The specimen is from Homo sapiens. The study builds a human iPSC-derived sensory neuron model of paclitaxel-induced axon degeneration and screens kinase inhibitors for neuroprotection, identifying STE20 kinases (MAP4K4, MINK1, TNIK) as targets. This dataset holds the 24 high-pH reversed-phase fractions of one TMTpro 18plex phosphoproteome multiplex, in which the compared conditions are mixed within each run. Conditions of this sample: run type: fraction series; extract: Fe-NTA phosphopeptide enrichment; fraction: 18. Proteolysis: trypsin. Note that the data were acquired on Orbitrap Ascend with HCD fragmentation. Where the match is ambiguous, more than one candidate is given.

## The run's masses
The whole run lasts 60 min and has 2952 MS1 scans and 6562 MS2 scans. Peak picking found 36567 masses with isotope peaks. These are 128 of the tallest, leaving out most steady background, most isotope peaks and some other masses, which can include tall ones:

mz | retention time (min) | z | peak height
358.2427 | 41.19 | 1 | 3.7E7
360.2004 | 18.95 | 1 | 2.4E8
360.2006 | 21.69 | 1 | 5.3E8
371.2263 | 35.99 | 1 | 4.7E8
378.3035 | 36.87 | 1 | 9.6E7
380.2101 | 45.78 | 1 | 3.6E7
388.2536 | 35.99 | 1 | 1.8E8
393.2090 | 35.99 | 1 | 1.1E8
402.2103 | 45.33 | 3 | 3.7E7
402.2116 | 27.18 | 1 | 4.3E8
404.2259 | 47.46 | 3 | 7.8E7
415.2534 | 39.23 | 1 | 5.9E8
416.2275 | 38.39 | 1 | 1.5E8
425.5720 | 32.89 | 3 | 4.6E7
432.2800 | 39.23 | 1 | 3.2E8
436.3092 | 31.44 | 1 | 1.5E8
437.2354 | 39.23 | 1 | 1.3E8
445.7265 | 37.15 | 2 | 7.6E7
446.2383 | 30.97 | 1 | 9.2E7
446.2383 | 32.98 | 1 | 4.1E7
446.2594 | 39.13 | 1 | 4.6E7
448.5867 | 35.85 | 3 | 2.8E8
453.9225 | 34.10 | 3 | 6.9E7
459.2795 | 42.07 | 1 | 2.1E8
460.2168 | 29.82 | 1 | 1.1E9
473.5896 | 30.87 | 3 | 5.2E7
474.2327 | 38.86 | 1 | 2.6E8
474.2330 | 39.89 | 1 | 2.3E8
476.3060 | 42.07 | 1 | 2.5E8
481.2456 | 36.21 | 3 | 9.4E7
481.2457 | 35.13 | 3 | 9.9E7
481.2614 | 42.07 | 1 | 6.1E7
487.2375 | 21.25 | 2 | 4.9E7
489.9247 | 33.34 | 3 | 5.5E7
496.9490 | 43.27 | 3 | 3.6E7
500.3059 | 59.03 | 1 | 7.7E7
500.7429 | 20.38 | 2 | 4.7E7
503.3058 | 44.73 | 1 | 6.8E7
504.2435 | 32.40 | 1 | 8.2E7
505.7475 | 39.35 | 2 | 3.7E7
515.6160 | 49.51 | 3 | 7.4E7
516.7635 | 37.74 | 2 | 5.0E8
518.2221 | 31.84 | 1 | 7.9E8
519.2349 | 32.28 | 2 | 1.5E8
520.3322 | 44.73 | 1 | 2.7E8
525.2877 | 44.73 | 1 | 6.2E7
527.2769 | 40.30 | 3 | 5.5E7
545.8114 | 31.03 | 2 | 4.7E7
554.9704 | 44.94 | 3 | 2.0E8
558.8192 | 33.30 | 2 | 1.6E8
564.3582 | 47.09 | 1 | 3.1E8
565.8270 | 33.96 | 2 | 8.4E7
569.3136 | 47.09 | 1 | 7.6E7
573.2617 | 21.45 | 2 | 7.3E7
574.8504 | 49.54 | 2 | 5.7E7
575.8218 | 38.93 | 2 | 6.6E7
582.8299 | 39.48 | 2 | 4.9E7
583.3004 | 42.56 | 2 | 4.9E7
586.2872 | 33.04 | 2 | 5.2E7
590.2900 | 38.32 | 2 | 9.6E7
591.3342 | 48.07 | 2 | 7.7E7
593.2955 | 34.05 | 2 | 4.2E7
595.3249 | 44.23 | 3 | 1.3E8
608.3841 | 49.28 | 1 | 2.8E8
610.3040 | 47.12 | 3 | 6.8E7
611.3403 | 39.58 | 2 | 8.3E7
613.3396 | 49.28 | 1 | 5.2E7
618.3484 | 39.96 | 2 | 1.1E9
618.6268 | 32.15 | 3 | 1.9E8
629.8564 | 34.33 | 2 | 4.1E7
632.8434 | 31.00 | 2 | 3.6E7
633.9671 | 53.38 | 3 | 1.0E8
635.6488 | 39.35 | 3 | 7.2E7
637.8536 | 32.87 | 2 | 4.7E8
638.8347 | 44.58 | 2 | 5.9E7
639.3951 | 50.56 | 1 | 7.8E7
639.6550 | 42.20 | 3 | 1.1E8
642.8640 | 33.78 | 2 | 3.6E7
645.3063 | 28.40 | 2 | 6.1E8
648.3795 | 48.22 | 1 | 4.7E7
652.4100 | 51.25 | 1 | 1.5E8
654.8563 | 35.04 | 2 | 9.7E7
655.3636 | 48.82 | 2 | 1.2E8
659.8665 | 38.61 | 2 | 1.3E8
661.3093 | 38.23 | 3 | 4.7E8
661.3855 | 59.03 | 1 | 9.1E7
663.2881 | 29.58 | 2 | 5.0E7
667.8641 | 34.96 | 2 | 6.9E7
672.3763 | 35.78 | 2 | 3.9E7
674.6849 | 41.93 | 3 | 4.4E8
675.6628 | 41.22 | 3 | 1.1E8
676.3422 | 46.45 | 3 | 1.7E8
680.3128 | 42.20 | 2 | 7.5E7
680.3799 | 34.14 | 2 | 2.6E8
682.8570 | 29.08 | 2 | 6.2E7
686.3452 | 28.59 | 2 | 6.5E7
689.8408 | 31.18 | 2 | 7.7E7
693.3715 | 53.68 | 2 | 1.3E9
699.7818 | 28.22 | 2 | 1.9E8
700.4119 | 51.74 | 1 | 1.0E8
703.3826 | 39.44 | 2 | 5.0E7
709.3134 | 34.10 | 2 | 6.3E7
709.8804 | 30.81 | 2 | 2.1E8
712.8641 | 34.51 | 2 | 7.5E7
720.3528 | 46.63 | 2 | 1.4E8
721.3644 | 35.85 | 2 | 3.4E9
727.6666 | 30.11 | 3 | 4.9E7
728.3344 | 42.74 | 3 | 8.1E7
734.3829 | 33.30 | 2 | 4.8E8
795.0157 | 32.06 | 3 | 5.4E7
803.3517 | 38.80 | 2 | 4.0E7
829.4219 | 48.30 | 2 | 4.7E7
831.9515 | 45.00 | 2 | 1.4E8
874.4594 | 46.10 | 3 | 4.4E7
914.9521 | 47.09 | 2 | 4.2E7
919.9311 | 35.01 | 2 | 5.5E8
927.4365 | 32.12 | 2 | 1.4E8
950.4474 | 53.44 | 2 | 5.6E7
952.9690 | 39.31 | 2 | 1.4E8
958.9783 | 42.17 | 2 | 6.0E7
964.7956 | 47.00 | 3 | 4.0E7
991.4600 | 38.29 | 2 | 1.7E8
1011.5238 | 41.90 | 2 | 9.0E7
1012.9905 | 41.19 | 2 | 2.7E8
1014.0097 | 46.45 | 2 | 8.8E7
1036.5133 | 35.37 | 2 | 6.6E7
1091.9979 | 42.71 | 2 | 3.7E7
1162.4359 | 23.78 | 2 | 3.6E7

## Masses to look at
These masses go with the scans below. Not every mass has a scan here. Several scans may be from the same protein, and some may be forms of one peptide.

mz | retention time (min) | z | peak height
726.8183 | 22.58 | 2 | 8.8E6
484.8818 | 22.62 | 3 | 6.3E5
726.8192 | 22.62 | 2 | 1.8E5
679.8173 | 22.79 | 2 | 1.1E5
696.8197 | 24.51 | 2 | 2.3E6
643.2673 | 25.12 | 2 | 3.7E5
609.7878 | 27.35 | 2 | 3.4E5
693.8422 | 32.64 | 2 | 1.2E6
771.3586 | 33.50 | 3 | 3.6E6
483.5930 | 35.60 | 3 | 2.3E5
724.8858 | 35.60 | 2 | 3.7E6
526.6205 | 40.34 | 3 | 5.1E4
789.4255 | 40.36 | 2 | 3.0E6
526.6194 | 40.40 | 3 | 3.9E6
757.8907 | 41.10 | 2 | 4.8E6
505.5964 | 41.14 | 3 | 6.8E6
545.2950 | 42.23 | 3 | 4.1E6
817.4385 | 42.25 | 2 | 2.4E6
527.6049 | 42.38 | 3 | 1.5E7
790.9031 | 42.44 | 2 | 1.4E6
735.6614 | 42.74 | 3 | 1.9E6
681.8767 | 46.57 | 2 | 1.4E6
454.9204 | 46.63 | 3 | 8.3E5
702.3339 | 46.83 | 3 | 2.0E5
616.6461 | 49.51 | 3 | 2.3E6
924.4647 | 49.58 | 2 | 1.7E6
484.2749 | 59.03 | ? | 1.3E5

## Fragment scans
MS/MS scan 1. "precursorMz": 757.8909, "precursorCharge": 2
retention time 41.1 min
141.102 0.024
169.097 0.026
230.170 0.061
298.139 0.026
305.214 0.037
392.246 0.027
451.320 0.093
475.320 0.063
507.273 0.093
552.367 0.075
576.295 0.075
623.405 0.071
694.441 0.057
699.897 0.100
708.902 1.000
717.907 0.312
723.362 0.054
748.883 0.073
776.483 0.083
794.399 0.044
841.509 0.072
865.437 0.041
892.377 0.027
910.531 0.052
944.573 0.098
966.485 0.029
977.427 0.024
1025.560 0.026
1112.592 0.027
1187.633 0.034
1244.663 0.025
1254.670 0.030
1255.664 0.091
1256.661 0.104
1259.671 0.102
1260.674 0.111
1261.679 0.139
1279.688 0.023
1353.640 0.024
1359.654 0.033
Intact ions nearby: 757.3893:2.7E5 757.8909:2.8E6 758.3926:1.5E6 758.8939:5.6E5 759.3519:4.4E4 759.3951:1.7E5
Sequence: [TMTpro]-SDS[Phospho]FAATK[TMTpro]
Est. probability: 99%
Source protein: Protein Shroom2 (SHROOM2, Q13796)
Peak assignments: 708.90 is prec-98^2+, 451.32 is y1, 507.27 is b2, 552.37 is y2, 576.30 is b3-98, 748.88 is prec-18^2+, 841.51 is y5, 623.41 is y3, 694.44 is y4, 723.36 is b4-98, 910.53 is y6-98, 794.40 is b5-98, 865.44 is b6-98, 305.21 is cleaved tag, 966.49 is b7-98, 392.25 is b1, 892.38 is b5, 1025.56 is y7-98

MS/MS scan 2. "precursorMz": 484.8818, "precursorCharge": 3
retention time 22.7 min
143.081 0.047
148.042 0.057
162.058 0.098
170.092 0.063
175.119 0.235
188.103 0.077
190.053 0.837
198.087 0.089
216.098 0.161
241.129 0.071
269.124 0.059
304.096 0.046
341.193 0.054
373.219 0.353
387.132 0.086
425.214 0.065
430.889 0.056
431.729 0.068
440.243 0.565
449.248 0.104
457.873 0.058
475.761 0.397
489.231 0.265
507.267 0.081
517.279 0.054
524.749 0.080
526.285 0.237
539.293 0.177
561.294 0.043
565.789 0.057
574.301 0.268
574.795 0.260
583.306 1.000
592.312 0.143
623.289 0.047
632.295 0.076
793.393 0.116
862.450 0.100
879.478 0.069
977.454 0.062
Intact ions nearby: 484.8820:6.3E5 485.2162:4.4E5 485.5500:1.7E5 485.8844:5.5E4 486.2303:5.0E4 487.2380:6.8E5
Sequence: [Acetyl]-M[Oxidation]NTAPSRPS[Phospho]PTR
Est. probability: 95%
Source protein: Nuclear receptor coactivator 5 (NCOA5, Q9HCD5)
Peak assignments: 583.31 is y11-98^2+, 190.05 is b1, 440.24 is y8-98^2+, 475.76 is y9-98^2+, 373.22 is y3, 489.23 is y8^2+, 526.29 is y10-98^2+, 175.12 is y1, 539.29 is y5-98, 216.10 is internal NT, 162.06 is a1, 198.09 is internal NT-18, 387.13 is b3-18, 524.75 is y9^2+, 188.10 is internal NT-28, 632.30 is y11^2+, 879.48 is y8-98, 977.45 is y8, 341.19 is internal PSR, 623.29 is y11-18^2+, 304.10 is b2

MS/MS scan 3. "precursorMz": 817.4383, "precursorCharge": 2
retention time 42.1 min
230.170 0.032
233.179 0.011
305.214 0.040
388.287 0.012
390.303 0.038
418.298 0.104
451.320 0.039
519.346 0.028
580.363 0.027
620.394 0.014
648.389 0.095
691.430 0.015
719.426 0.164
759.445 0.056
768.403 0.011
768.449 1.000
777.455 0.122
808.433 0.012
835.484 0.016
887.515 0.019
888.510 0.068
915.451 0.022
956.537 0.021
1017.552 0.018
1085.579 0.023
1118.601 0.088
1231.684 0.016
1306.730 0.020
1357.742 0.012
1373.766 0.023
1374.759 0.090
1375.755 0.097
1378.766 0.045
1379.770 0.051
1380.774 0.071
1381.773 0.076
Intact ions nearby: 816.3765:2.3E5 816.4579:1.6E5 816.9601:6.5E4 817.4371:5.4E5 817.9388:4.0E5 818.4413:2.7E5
Sequence: [TMTpro]-ITEAPAS[Phospho]EK[TMTpro]
Est. probability: 99%
Source protein: High mobility group nucleosome-binding domain-containing protein 5 (HMGN5, P82970)
Peak assignments: 768.45 is prec-98^2+, 719.43 is b4, 418.30 is b1, 648.39 is b3, 1118.60 is y8-98, 888.51 is y6-98, 305.21 is cleaved tag, 451.32 is y1, 390.30 is a1, 519.35 is b2, 580.36 is y2, 1085.58 is b8-98, 915.45 is y5, 956.54 is b7-98, 887.52 is b6, 1017.55 is y7-98, 691.43 is a4, 620.39 is a3, 808.43 is prec-18^2+

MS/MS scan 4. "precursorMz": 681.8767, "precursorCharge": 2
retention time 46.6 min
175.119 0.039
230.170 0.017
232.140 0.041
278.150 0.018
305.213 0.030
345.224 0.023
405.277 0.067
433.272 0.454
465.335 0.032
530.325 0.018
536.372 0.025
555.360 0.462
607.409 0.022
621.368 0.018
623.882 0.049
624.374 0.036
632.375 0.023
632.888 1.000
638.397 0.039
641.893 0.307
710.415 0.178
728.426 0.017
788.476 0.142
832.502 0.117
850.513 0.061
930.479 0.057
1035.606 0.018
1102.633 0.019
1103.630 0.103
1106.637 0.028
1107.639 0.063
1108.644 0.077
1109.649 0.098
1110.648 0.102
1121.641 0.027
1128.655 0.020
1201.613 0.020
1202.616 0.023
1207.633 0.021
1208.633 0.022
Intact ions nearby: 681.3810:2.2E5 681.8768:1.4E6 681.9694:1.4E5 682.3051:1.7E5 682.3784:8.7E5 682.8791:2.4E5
Sequence: [TMTpro]-QPPT[Phospho]PLLGR
Est. probability: 99%
Source protein: Spectrin beta chain, non-erythrocytic 4 (SPTBN4, Q9H254)
Peak assignments: 632.89 is prec-98^2+, 555.36 is y5, 433.27 is b1, 710.42 is b4-98, 832.50 is y8-98, 405.28 is a1, 930.48 is y8, 232.14 is y2, 638.40 is y6-98, 175.12 is y1, 305.21 is cleaved tag, 345.22 is y3, 530.33 is b2

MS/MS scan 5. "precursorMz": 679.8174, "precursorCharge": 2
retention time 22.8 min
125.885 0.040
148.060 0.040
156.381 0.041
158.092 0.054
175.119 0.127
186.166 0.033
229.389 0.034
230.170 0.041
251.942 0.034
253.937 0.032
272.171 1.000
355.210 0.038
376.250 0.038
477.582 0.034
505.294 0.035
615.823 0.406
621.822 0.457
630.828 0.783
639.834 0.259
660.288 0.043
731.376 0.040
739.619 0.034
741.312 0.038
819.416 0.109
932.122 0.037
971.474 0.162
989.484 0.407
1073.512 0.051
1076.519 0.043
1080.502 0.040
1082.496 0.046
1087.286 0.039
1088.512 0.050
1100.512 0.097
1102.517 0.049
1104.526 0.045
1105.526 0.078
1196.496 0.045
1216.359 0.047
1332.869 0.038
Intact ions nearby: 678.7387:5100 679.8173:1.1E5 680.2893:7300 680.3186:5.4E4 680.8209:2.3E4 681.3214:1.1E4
Sequence: [TMTpro]-AEEGQST[Phospho]PR
Est. probability: 95%
Source protein: Protein Shroom2 (SHROOM2, Q13796)
Peak assignments: 272.17 is y2, 630.83 is prec-98^2+, 989.48 is b7-98, 175.12 is y1, 819.42 is b5, 158.09 is y1-17, 376.25 is b1, 355.21 is y3-98, 505.29 is b2

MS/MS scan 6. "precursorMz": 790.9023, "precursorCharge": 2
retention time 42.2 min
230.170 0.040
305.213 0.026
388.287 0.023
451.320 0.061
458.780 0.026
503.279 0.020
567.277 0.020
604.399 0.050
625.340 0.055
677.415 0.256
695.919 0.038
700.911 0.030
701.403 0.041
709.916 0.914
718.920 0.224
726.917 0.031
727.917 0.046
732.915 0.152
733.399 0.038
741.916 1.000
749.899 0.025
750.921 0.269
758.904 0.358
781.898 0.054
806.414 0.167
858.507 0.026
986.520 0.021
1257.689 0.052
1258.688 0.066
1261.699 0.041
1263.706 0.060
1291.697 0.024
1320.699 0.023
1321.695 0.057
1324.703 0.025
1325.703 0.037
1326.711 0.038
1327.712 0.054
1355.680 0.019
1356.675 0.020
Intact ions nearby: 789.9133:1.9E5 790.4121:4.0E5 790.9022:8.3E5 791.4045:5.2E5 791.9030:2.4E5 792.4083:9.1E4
Sequence: [TMTpro]-M[Oxidation]DRT[Phospho]PEK[TMTpro]
Est. probability: 95%
Source protein: E3 ubiquitin-protein ligase RBBP6 (RBBP6, Q7Z6E9) (or a close relative)
Peak assignments: 741.92 is prec-98^2+, 758.90 is prec-64^2+, 677.42 is y3, 806.41 is b4-98, 451.32 is y1, 781.90 is prec-18^2+, 458.78 is y5-98^2+, 305.21 is cleaved tag, 567.28 is b2, 503.28 is b2-64

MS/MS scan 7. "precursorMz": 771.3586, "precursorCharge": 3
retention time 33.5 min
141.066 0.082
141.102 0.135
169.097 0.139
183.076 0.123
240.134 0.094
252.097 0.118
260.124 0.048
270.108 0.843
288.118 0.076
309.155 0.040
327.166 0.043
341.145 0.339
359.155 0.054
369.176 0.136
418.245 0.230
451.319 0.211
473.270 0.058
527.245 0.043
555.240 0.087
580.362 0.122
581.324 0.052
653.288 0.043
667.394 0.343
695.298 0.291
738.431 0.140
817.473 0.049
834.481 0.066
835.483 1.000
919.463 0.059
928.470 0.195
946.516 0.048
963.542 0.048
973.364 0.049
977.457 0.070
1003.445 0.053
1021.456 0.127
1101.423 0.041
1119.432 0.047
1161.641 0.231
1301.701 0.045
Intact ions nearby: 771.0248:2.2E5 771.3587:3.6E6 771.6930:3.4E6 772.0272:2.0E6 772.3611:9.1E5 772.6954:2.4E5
Sequence: [Acetyl]-SASAPAAEGEGT[Phospho]PTQPASEK[TMTpro]
Est. probability: 99%
Source protein: Protein DEK (DEK, P35659)
Peak assignments: 835.48 is y5, 270.11 is b3-18, 667.39 is y3, 341.15 is b4-18, 1161.64 is y8, 418.25 is y5^2+, 451.32 is y1, 928.47 is y16-98^2+, 738.43 is y4, 169.10 is internal AP, 369.18 is internal PAAE, 141.10 is internal AP-28, 183.08 is b2-18, 580.36 is y2, 240.13 is internal APA, 555.24 is internal PAAEGE, 288.12 is b3, 977.46 is y16^2+, 473.27 is y6-18^2+, 359.16 is b4, 581.32 is y8^2+, 817.47 is y5-18, 260.12 is a3, 946.52 is y6-17, 963.54 is y6, 1301.70 is y10-98, 327.17 is internal PTQ, 527.25 is b6, 309.16 is internal PTQ-18

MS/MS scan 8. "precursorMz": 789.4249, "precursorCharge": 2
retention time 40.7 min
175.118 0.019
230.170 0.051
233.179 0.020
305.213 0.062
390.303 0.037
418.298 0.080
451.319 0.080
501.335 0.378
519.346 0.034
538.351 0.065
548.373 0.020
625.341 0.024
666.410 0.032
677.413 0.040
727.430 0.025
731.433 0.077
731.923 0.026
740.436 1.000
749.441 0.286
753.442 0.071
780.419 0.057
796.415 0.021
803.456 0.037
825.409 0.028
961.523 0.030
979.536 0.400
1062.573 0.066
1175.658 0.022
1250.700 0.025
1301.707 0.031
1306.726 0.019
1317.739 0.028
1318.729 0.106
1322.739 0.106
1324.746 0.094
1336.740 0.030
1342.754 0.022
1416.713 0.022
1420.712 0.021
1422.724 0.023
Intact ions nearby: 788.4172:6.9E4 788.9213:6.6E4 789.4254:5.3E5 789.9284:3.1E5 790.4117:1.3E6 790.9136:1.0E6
Sequence: [TMTpro]-LT[Phospho]PESQSK[TMTpro]
Est. probability: 99%
Source protein: Synaptojanin-1 (SYNJ1, O43426)
Peak assignments: 740.44 is prec-98^2+, 979.54 is y6, 501.34 is b2-98, 418.30 is b1, 451.32 is y1, 753.44 is y4, 1062.57 is y7-98, 538.35 is y2, 305.21 is cleaved tag, 780.42 is prec-18^2+, 390.30 is a1, 666.41 is y3, 961.52 is y6-18, 825.41 is b4, 727.43 is b4-98

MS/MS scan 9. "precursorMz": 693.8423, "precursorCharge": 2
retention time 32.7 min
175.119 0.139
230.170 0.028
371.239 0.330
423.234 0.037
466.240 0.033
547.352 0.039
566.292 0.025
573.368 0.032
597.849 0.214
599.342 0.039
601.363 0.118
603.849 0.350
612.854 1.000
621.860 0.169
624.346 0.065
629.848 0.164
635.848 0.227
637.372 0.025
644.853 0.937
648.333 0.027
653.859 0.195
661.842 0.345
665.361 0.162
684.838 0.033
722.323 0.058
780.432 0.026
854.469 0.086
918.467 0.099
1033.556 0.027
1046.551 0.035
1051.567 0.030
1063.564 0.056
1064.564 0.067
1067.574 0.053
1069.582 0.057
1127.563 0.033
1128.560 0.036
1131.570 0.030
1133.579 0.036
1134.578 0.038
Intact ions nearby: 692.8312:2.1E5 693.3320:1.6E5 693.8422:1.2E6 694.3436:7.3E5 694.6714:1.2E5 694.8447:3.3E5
Sequence: [TMTpro]-GM[Oxidation]GVPSS[Phospho]PVR
Est. probability: 90%
Also possible: [TMTpro]-GM[Oxidation]GVPS[Phospho]SPVR, 10%
The site of the modification is ambiguous.
Source protein: Tau-tubulin kinase 1 (TTBK1, Q5TCY1)
Peak assignments under the best match: 644.85 is prec-98^2+, 661.84 is prec-64^2+, 371.24 is y3, 665.36 is b4, 175.12 is y1, 601.36 is b4-64, 918.47 is b7-98, 624.35 is y6-98, 722.32 is y6, 684.84 is prec-18^2+, 780.43 is y8-98, 566.29 is b3

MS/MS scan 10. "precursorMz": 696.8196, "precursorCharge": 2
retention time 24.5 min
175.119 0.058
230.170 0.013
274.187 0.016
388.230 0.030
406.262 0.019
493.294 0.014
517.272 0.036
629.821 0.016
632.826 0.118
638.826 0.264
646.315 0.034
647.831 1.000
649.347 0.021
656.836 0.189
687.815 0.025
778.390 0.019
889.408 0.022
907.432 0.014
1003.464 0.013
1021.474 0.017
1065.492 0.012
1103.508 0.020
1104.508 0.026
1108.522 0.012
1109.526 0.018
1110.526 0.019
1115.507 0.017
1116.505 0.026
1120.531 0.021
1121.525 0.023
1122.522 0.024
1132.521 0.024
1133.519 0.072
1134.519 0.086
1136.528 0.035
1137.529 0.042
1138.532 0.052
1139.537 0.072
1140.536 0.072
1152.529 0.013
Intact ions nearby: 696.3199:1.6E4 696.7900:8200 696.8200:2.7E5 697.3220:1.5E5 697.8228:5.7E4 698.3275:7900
Sequence: [TMTpro]-TSS[Phospho]SEENVR
Est. probability: 50%
Also possible: [TMTpro]-TSSS[Phospho]EENVR, 45%
The site of the modification is ambiguous.
Source protein: Metabotropic glycine receptor (GPR158, Q5T848)
Peak assignments under the best match: 647.83 is prec-98^2+, 175.12 is y1, 517.27 is y4, 646.32 is y5, 388.23 is y3, 687.82 is prec-18^2+, 889.41 is y8-98, 649.35 is b4-98, 778.39 is b5-98, 406.26 is b1, 1021.47 is b7-98, 274.19 is y2, 907.43 is b6-98, 493.29 is b2

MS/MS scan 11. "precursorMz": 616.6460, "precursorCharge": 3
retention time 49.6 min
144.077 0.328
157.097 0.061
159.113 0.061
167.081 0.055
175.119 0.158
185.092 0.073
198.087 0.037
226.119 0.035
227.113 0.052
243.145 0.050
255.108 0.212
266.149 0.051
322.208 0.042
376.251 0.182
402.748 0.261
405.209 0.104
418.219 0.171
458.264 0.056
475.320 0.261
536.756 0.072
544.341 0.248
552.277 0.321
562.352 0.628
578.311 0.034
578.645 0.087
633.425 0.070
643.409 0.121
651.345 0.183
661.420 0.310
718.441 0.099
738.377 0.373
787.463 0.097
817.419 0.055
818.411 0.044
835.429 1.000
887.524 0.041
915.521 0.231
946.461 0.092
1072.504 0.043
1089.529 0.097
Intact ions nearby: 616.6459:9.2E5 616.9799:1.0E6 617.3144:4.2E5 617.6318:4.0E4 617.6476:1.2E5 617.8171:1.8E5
Sequence: [TMTpro]-AVSVGS[Phospho]QPSVFTER
Est. probability: 99%
Source protein: Tyrosine-protein phosphatase non-receptor type 21 (PTPN21, Q16825)
Peak assignments: 835.43 is y7, 562.35 is b3, 738.38 is y6, 552.28 is y4, 661.42 is b4, 475.32 is b2, 544.34 is b3-18, 915.52 is b7-98, 651.35 is y5, 376.25 is b1, 418.22 is y7^2+, 175.12 is y1, 643.41 is b4-18, 405.21 is y3, 718.44 is b5, 787.46 is b6-98, 1089.53 is y10-98, 946.46 is y8-17, 185.09 is internal PS, 633.43 is a4, 157.10 is internal VG, 167.08 is internal PS-18, 817.42 is y7-18, 226.12 is internal QP

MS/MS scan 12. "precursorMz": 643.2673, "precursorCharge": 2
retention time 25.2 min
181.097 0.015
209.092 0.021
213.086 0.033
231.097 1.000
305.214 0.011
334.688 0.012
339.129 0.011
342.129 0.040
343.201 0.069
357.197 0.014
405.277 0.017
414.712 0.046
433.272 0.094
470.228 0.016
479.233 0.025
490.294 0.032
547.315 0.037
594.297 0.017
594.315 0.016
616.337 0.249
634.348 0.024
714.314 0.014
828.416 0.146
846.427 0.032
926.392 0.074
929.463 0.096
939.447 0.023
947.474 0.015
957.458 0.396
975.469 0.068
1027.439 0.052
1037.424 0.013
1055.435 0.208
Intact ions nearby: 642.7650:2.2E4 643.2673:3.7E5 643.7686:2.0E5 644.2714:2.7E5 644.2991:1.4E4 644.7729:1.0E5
Sequence: [TMTpro]-QGGS[Phospho]PDEPD
Est. probability: 99%
Source protein: A-kinase anchor protein 8-like (AKAP8L, Q9ULX6)
Peak assignments: 231.10 is y2, 957.46 is b7-98, 616.34 is b4-98, 1055.44 is b7, 828.42 is b6-98, 433.27 is b1, 926.39 is b6, 1027.44 is a7, 342.13 is y3-18, 547.32 is b3, 213.09 is y2-18, 490.29 is b2, 405.28 is a1, 714.31 is b4, 1037.42 is b7-18, 305.21 is cleaved tag

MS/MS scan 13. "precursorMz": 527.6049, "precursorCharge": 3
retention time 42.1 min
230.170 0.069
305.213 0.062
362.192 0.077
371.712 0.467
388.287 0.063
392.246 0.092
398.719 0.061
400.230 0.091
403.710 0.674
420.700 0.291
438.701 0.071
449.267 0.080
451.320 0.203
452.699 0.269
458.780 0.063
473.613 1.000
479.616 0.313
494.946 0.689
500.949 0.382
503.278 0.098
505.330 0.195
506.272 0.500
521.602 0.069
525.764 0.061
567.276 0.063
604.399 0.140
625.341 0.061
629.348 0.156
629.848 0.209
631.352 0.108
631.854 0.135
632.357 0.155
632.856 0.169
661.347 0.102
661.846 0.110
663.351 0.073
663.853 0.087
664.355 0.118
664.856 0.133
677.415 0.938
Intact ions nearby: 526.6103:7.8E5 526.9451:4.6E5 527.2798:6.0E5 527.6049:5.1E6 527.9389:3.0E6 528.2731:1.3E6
Same neutral mass as scan 6, at another charge and at about the same time. The peaks in common include scan 6's b2, y1 and y3.
Sequence: [TMTpro]-M[Oxidation]DRT[Phospho]PEK[TMTpro]
Est. probability: 95%
Source protein: E3 ubiquitin-protein ligase RBBP6 (RBBP6, Q7Z6E9) (or a close relative)
Peak assignments: 677.42 is y3, 494.95 is prec-98^3+, 403.71 is b4-98^2+, 506.27 is prec-64^3+, 452.70 is b4^2+, 451.32 is y1, 503.28 is b2-64, 362.19 is b3^2+, 521.60 is prec-18^3+, 458.78 is y5-98^2+, 567.28 is b2, 305.21 is cleaved tag

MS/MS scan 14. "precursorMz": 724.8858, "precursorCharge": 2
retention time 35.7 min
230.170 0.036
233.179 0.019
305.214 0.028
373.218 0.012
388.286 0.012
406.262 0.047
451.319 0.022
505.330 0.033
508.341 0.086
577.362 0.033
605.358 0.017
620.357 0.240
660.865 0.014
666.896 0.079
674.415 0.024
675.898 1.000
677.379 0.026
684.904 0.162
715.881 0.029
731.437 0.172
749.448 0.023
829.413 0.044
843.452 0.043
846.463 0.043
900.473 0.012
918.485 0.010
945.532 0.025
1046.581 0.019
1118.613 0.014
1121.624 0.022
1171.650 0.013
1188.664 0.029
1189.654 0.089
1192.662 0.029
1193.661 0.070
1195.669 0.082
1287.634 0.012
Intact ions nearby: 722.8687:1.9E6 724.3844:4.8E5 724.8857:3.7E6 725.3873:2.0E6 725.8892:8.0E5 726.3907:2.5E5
Sequence: [TMTpro]-TVDGPS[Phospho]GK[TMTpro]
Est. probability: 99%
Source protein: Glyceraldehyde-3-phosphate dehydrogenase (GAPDH, P04406)
Peak assignments: 675.90 is prec-98^2+, 620.36 is b3, 731.44 is y5-98, 508.34 is y2, 406.26 is b1, 829.41 is y5, 843.45 is b6-98, 846.46 is y6-98, 577.36 is y3-98, 505.33 is b2, 715.88 is prec-18^2+, 305.21 is cleaved tag, 677.38 is b4, 945.53 is y7-98, 674.42 is y4-98, 451.32 is y1, 900.47 is b7-98

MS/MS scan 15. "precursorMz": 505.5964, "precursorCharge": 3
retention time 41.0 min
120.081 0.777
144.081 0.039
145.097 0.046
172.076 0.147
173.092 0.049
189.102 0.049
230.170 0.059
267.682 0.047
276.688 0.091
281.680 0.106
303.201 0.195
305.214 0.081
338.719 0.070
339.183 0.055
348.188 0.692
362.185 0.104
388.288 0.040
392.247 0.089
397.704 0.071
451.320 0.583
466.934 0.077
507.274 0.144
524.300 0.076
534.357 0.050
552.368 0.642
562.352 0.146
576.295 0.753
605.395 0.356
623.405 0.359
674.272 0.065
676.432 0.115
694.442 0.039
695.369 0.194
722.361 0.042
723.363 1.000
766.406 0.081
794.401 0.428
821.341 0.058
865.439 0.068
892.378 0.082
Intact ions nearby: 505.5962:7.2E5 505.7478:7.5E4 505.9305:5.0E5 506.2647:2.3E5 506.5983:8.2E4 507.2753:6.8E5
The same neutral mass as scan 1, in a different charge state and at about the same time. Shared peaks include that scan's b1, b2, b5, y1, y2, y3 and y4.
Sequence: [TMTpro]-SDS[Phospho]FAATK[TMTpro]
Est. probability: 99%
Source protein: Protein Shroom2 (SHROOM2, Q13796)
Peak assignments: 723.36 is b4-98, 120.08 is imm F, 576.30 is b3-98, 552.37 is y2, 451.32 is y1, 794.40 is b5-98, 623.41 is y3, 605.40 is y3-18, 303.20 is y3-18^2+, 507.27 is b2, 676.43 is y4-18, 276.69 is y2^2+, 392.25 is b1, 892.38 is b5, 305.21 is cleaved tag, 338.72 is y4-18^2+, 865.44 is b6-98, 674.27 is b3, 821.34 is b4, 534.36 is y2-18, 173.09 is internal AT, 267.68 is y2-18^2+, 145.10 is internal AT-28, 694.44 is y4

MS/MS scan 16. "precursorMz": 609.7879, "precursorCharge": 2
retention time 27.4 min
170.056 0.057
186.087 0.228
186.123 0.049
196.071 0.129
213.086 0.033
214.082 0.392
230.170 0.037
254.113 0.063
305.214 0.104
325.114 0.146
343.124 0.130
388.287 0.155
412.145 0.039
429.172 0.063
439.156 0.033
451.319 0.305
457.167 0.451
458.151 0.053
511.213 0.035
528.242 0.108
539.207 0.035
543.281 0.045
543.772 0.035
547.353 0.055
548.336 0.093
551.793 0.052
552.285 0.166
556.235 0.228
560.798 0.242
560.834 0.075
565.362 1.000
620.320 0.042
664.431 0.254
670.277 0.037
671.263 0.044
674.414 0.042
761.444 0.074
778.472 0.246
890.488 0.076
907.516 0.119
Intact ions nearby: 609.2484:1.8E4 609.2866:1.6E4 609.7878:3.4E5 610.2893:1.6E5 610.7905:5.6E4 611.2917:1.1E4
Sequence: unknown

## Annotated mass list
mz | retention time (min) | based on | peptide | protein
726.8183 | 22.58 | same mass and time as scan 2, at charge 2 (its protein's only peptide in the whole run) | [Acetyl]-M[Oxidation]NTAPSRPS[Phospho]PTR | NCOA5 (rests on one peptide)
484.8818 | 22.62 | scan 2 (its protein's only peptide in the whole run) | [Acetyl]-M[Oxidation]NTAPSRPS[Phospho]PTR | NCOA5 (rests on one peptide)
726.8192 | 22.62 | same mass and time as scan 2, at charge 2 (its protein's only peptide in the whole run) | [Acetyl]-M[Oxidation]NTAPSRPS[Phospho]PTR | NCOA5 (rests on one peptide)
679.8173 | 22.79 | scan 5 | [TMTpro]-AEEGQST[Phospho]PR | SHROOM2
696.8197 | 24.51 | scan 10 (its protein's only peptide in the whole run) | [TMTpro]-TSS[Phospho]SEENVR (site uncertain) | GPR158 (rests on one peptide)
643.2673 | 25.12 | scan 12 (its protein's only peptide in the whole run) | [TMTpro]-QGGS[Phospho]PDEPD | AKAP8L (rests on one peptide)
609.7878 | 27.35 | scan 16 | unknown | -
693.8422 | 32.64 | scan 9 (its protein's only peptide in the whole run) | [TMTpro]-GM[Oxidation]GVPSS[Phospho]PVR (site uncertain) | TTBK1 (rests on one peptide)
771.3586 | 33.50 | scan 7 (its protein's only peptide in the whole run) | [Acetyl]-SASAPAAEGEGT[Phospho]PTQPASEK[TMTpro] | DEK (rests on one peptide)
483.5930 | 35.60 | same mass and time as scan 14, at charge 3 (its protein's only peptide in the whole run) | [TMTpro]-TVDGPS[Phospho]GK[TMTpro] | GAPDH (rests on one peptide)
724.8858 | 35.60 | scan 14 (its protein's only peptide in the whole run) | [TMTpro]-TVDGPS[Phospho]GK[TMTpro] | GAPDH (rests on one peptide)
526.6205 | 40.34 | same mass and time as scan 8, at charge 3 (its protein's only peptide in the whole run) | [TMTpro]-LT[Phospho]PESQSK[TMTpro] | SYNJ1 (rests on one peptide)
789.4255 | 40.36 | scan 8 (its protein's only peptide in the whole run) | [TMTpro]-LT[Phospho]PESQSK[TMTpro] | SYNJ1 (rests on one peptide)
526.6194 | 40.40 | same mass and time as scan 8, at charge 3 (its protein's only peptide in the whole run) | [TMTpro]-LT[Phospho]PESQSK[TMTpro] | SYNJ1 (rests on one peptide)
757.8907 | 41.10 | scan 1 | [TMTpro]-SDS[Phospho]FAATK[TMTpro] | SHROOM2
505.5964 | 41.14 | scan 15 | [TMTpro]-SDS[Phospho]FAATK[TMTpro] | SHROOM2
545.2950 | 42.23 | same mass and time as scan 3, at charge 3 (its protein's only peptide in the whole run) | [TMTpro]-ITEAPAS[Phospho]EK[TMTpro] | HMGN5 (rests on one peptide)
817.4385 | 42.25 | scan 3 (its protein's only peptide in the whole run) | [TMTpro]-ITEAPAS[Phospho]EK[TMTpro] | HMGN5 (rests on one peptide)
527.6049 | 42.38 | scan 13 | [TMTpro]-M[Oxidation]DRT[Phospho]PEK[TMTpro] | RBBP6 (or a close relative)
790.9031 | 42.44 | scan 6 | [TMTpro]-M[Oxidation]DRT[Phospho]PEK[TMTpro] | RBBP6 (or a close relative)
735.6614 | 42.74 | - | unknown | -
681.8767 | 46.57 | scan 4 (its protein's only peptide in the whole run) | [TMTpro]-QPPT[Phospho]PLLGR | SPTBN4 (rests on one peptide)
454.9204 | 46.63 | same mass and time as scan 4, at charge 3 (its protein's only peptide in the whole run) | [TMTpro]-QPPT[Phospho]PLLGR | SPTBN4 (rests on one peptide)
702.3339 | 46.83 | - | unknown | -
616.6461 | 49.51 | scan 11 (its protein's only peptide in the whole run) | [TMTpro]-AVSVGS[Phospho]QPSVFTER | PTPN21 (rests on one peptide)
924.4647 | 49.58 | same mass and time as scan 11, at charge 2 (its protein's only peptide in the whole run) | [TMTpro]-AVSVGS[Phospho]QPSVFTER | PTPN21 (rests on one peptide)
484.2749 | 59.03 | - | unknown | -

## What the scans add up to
- Scans 1, 5 and 15: 2 peptides of Protein Shroom2 (SHROOM2, Q13796). These scans cover residues 323-330 and 956-964 of its 1616 residues.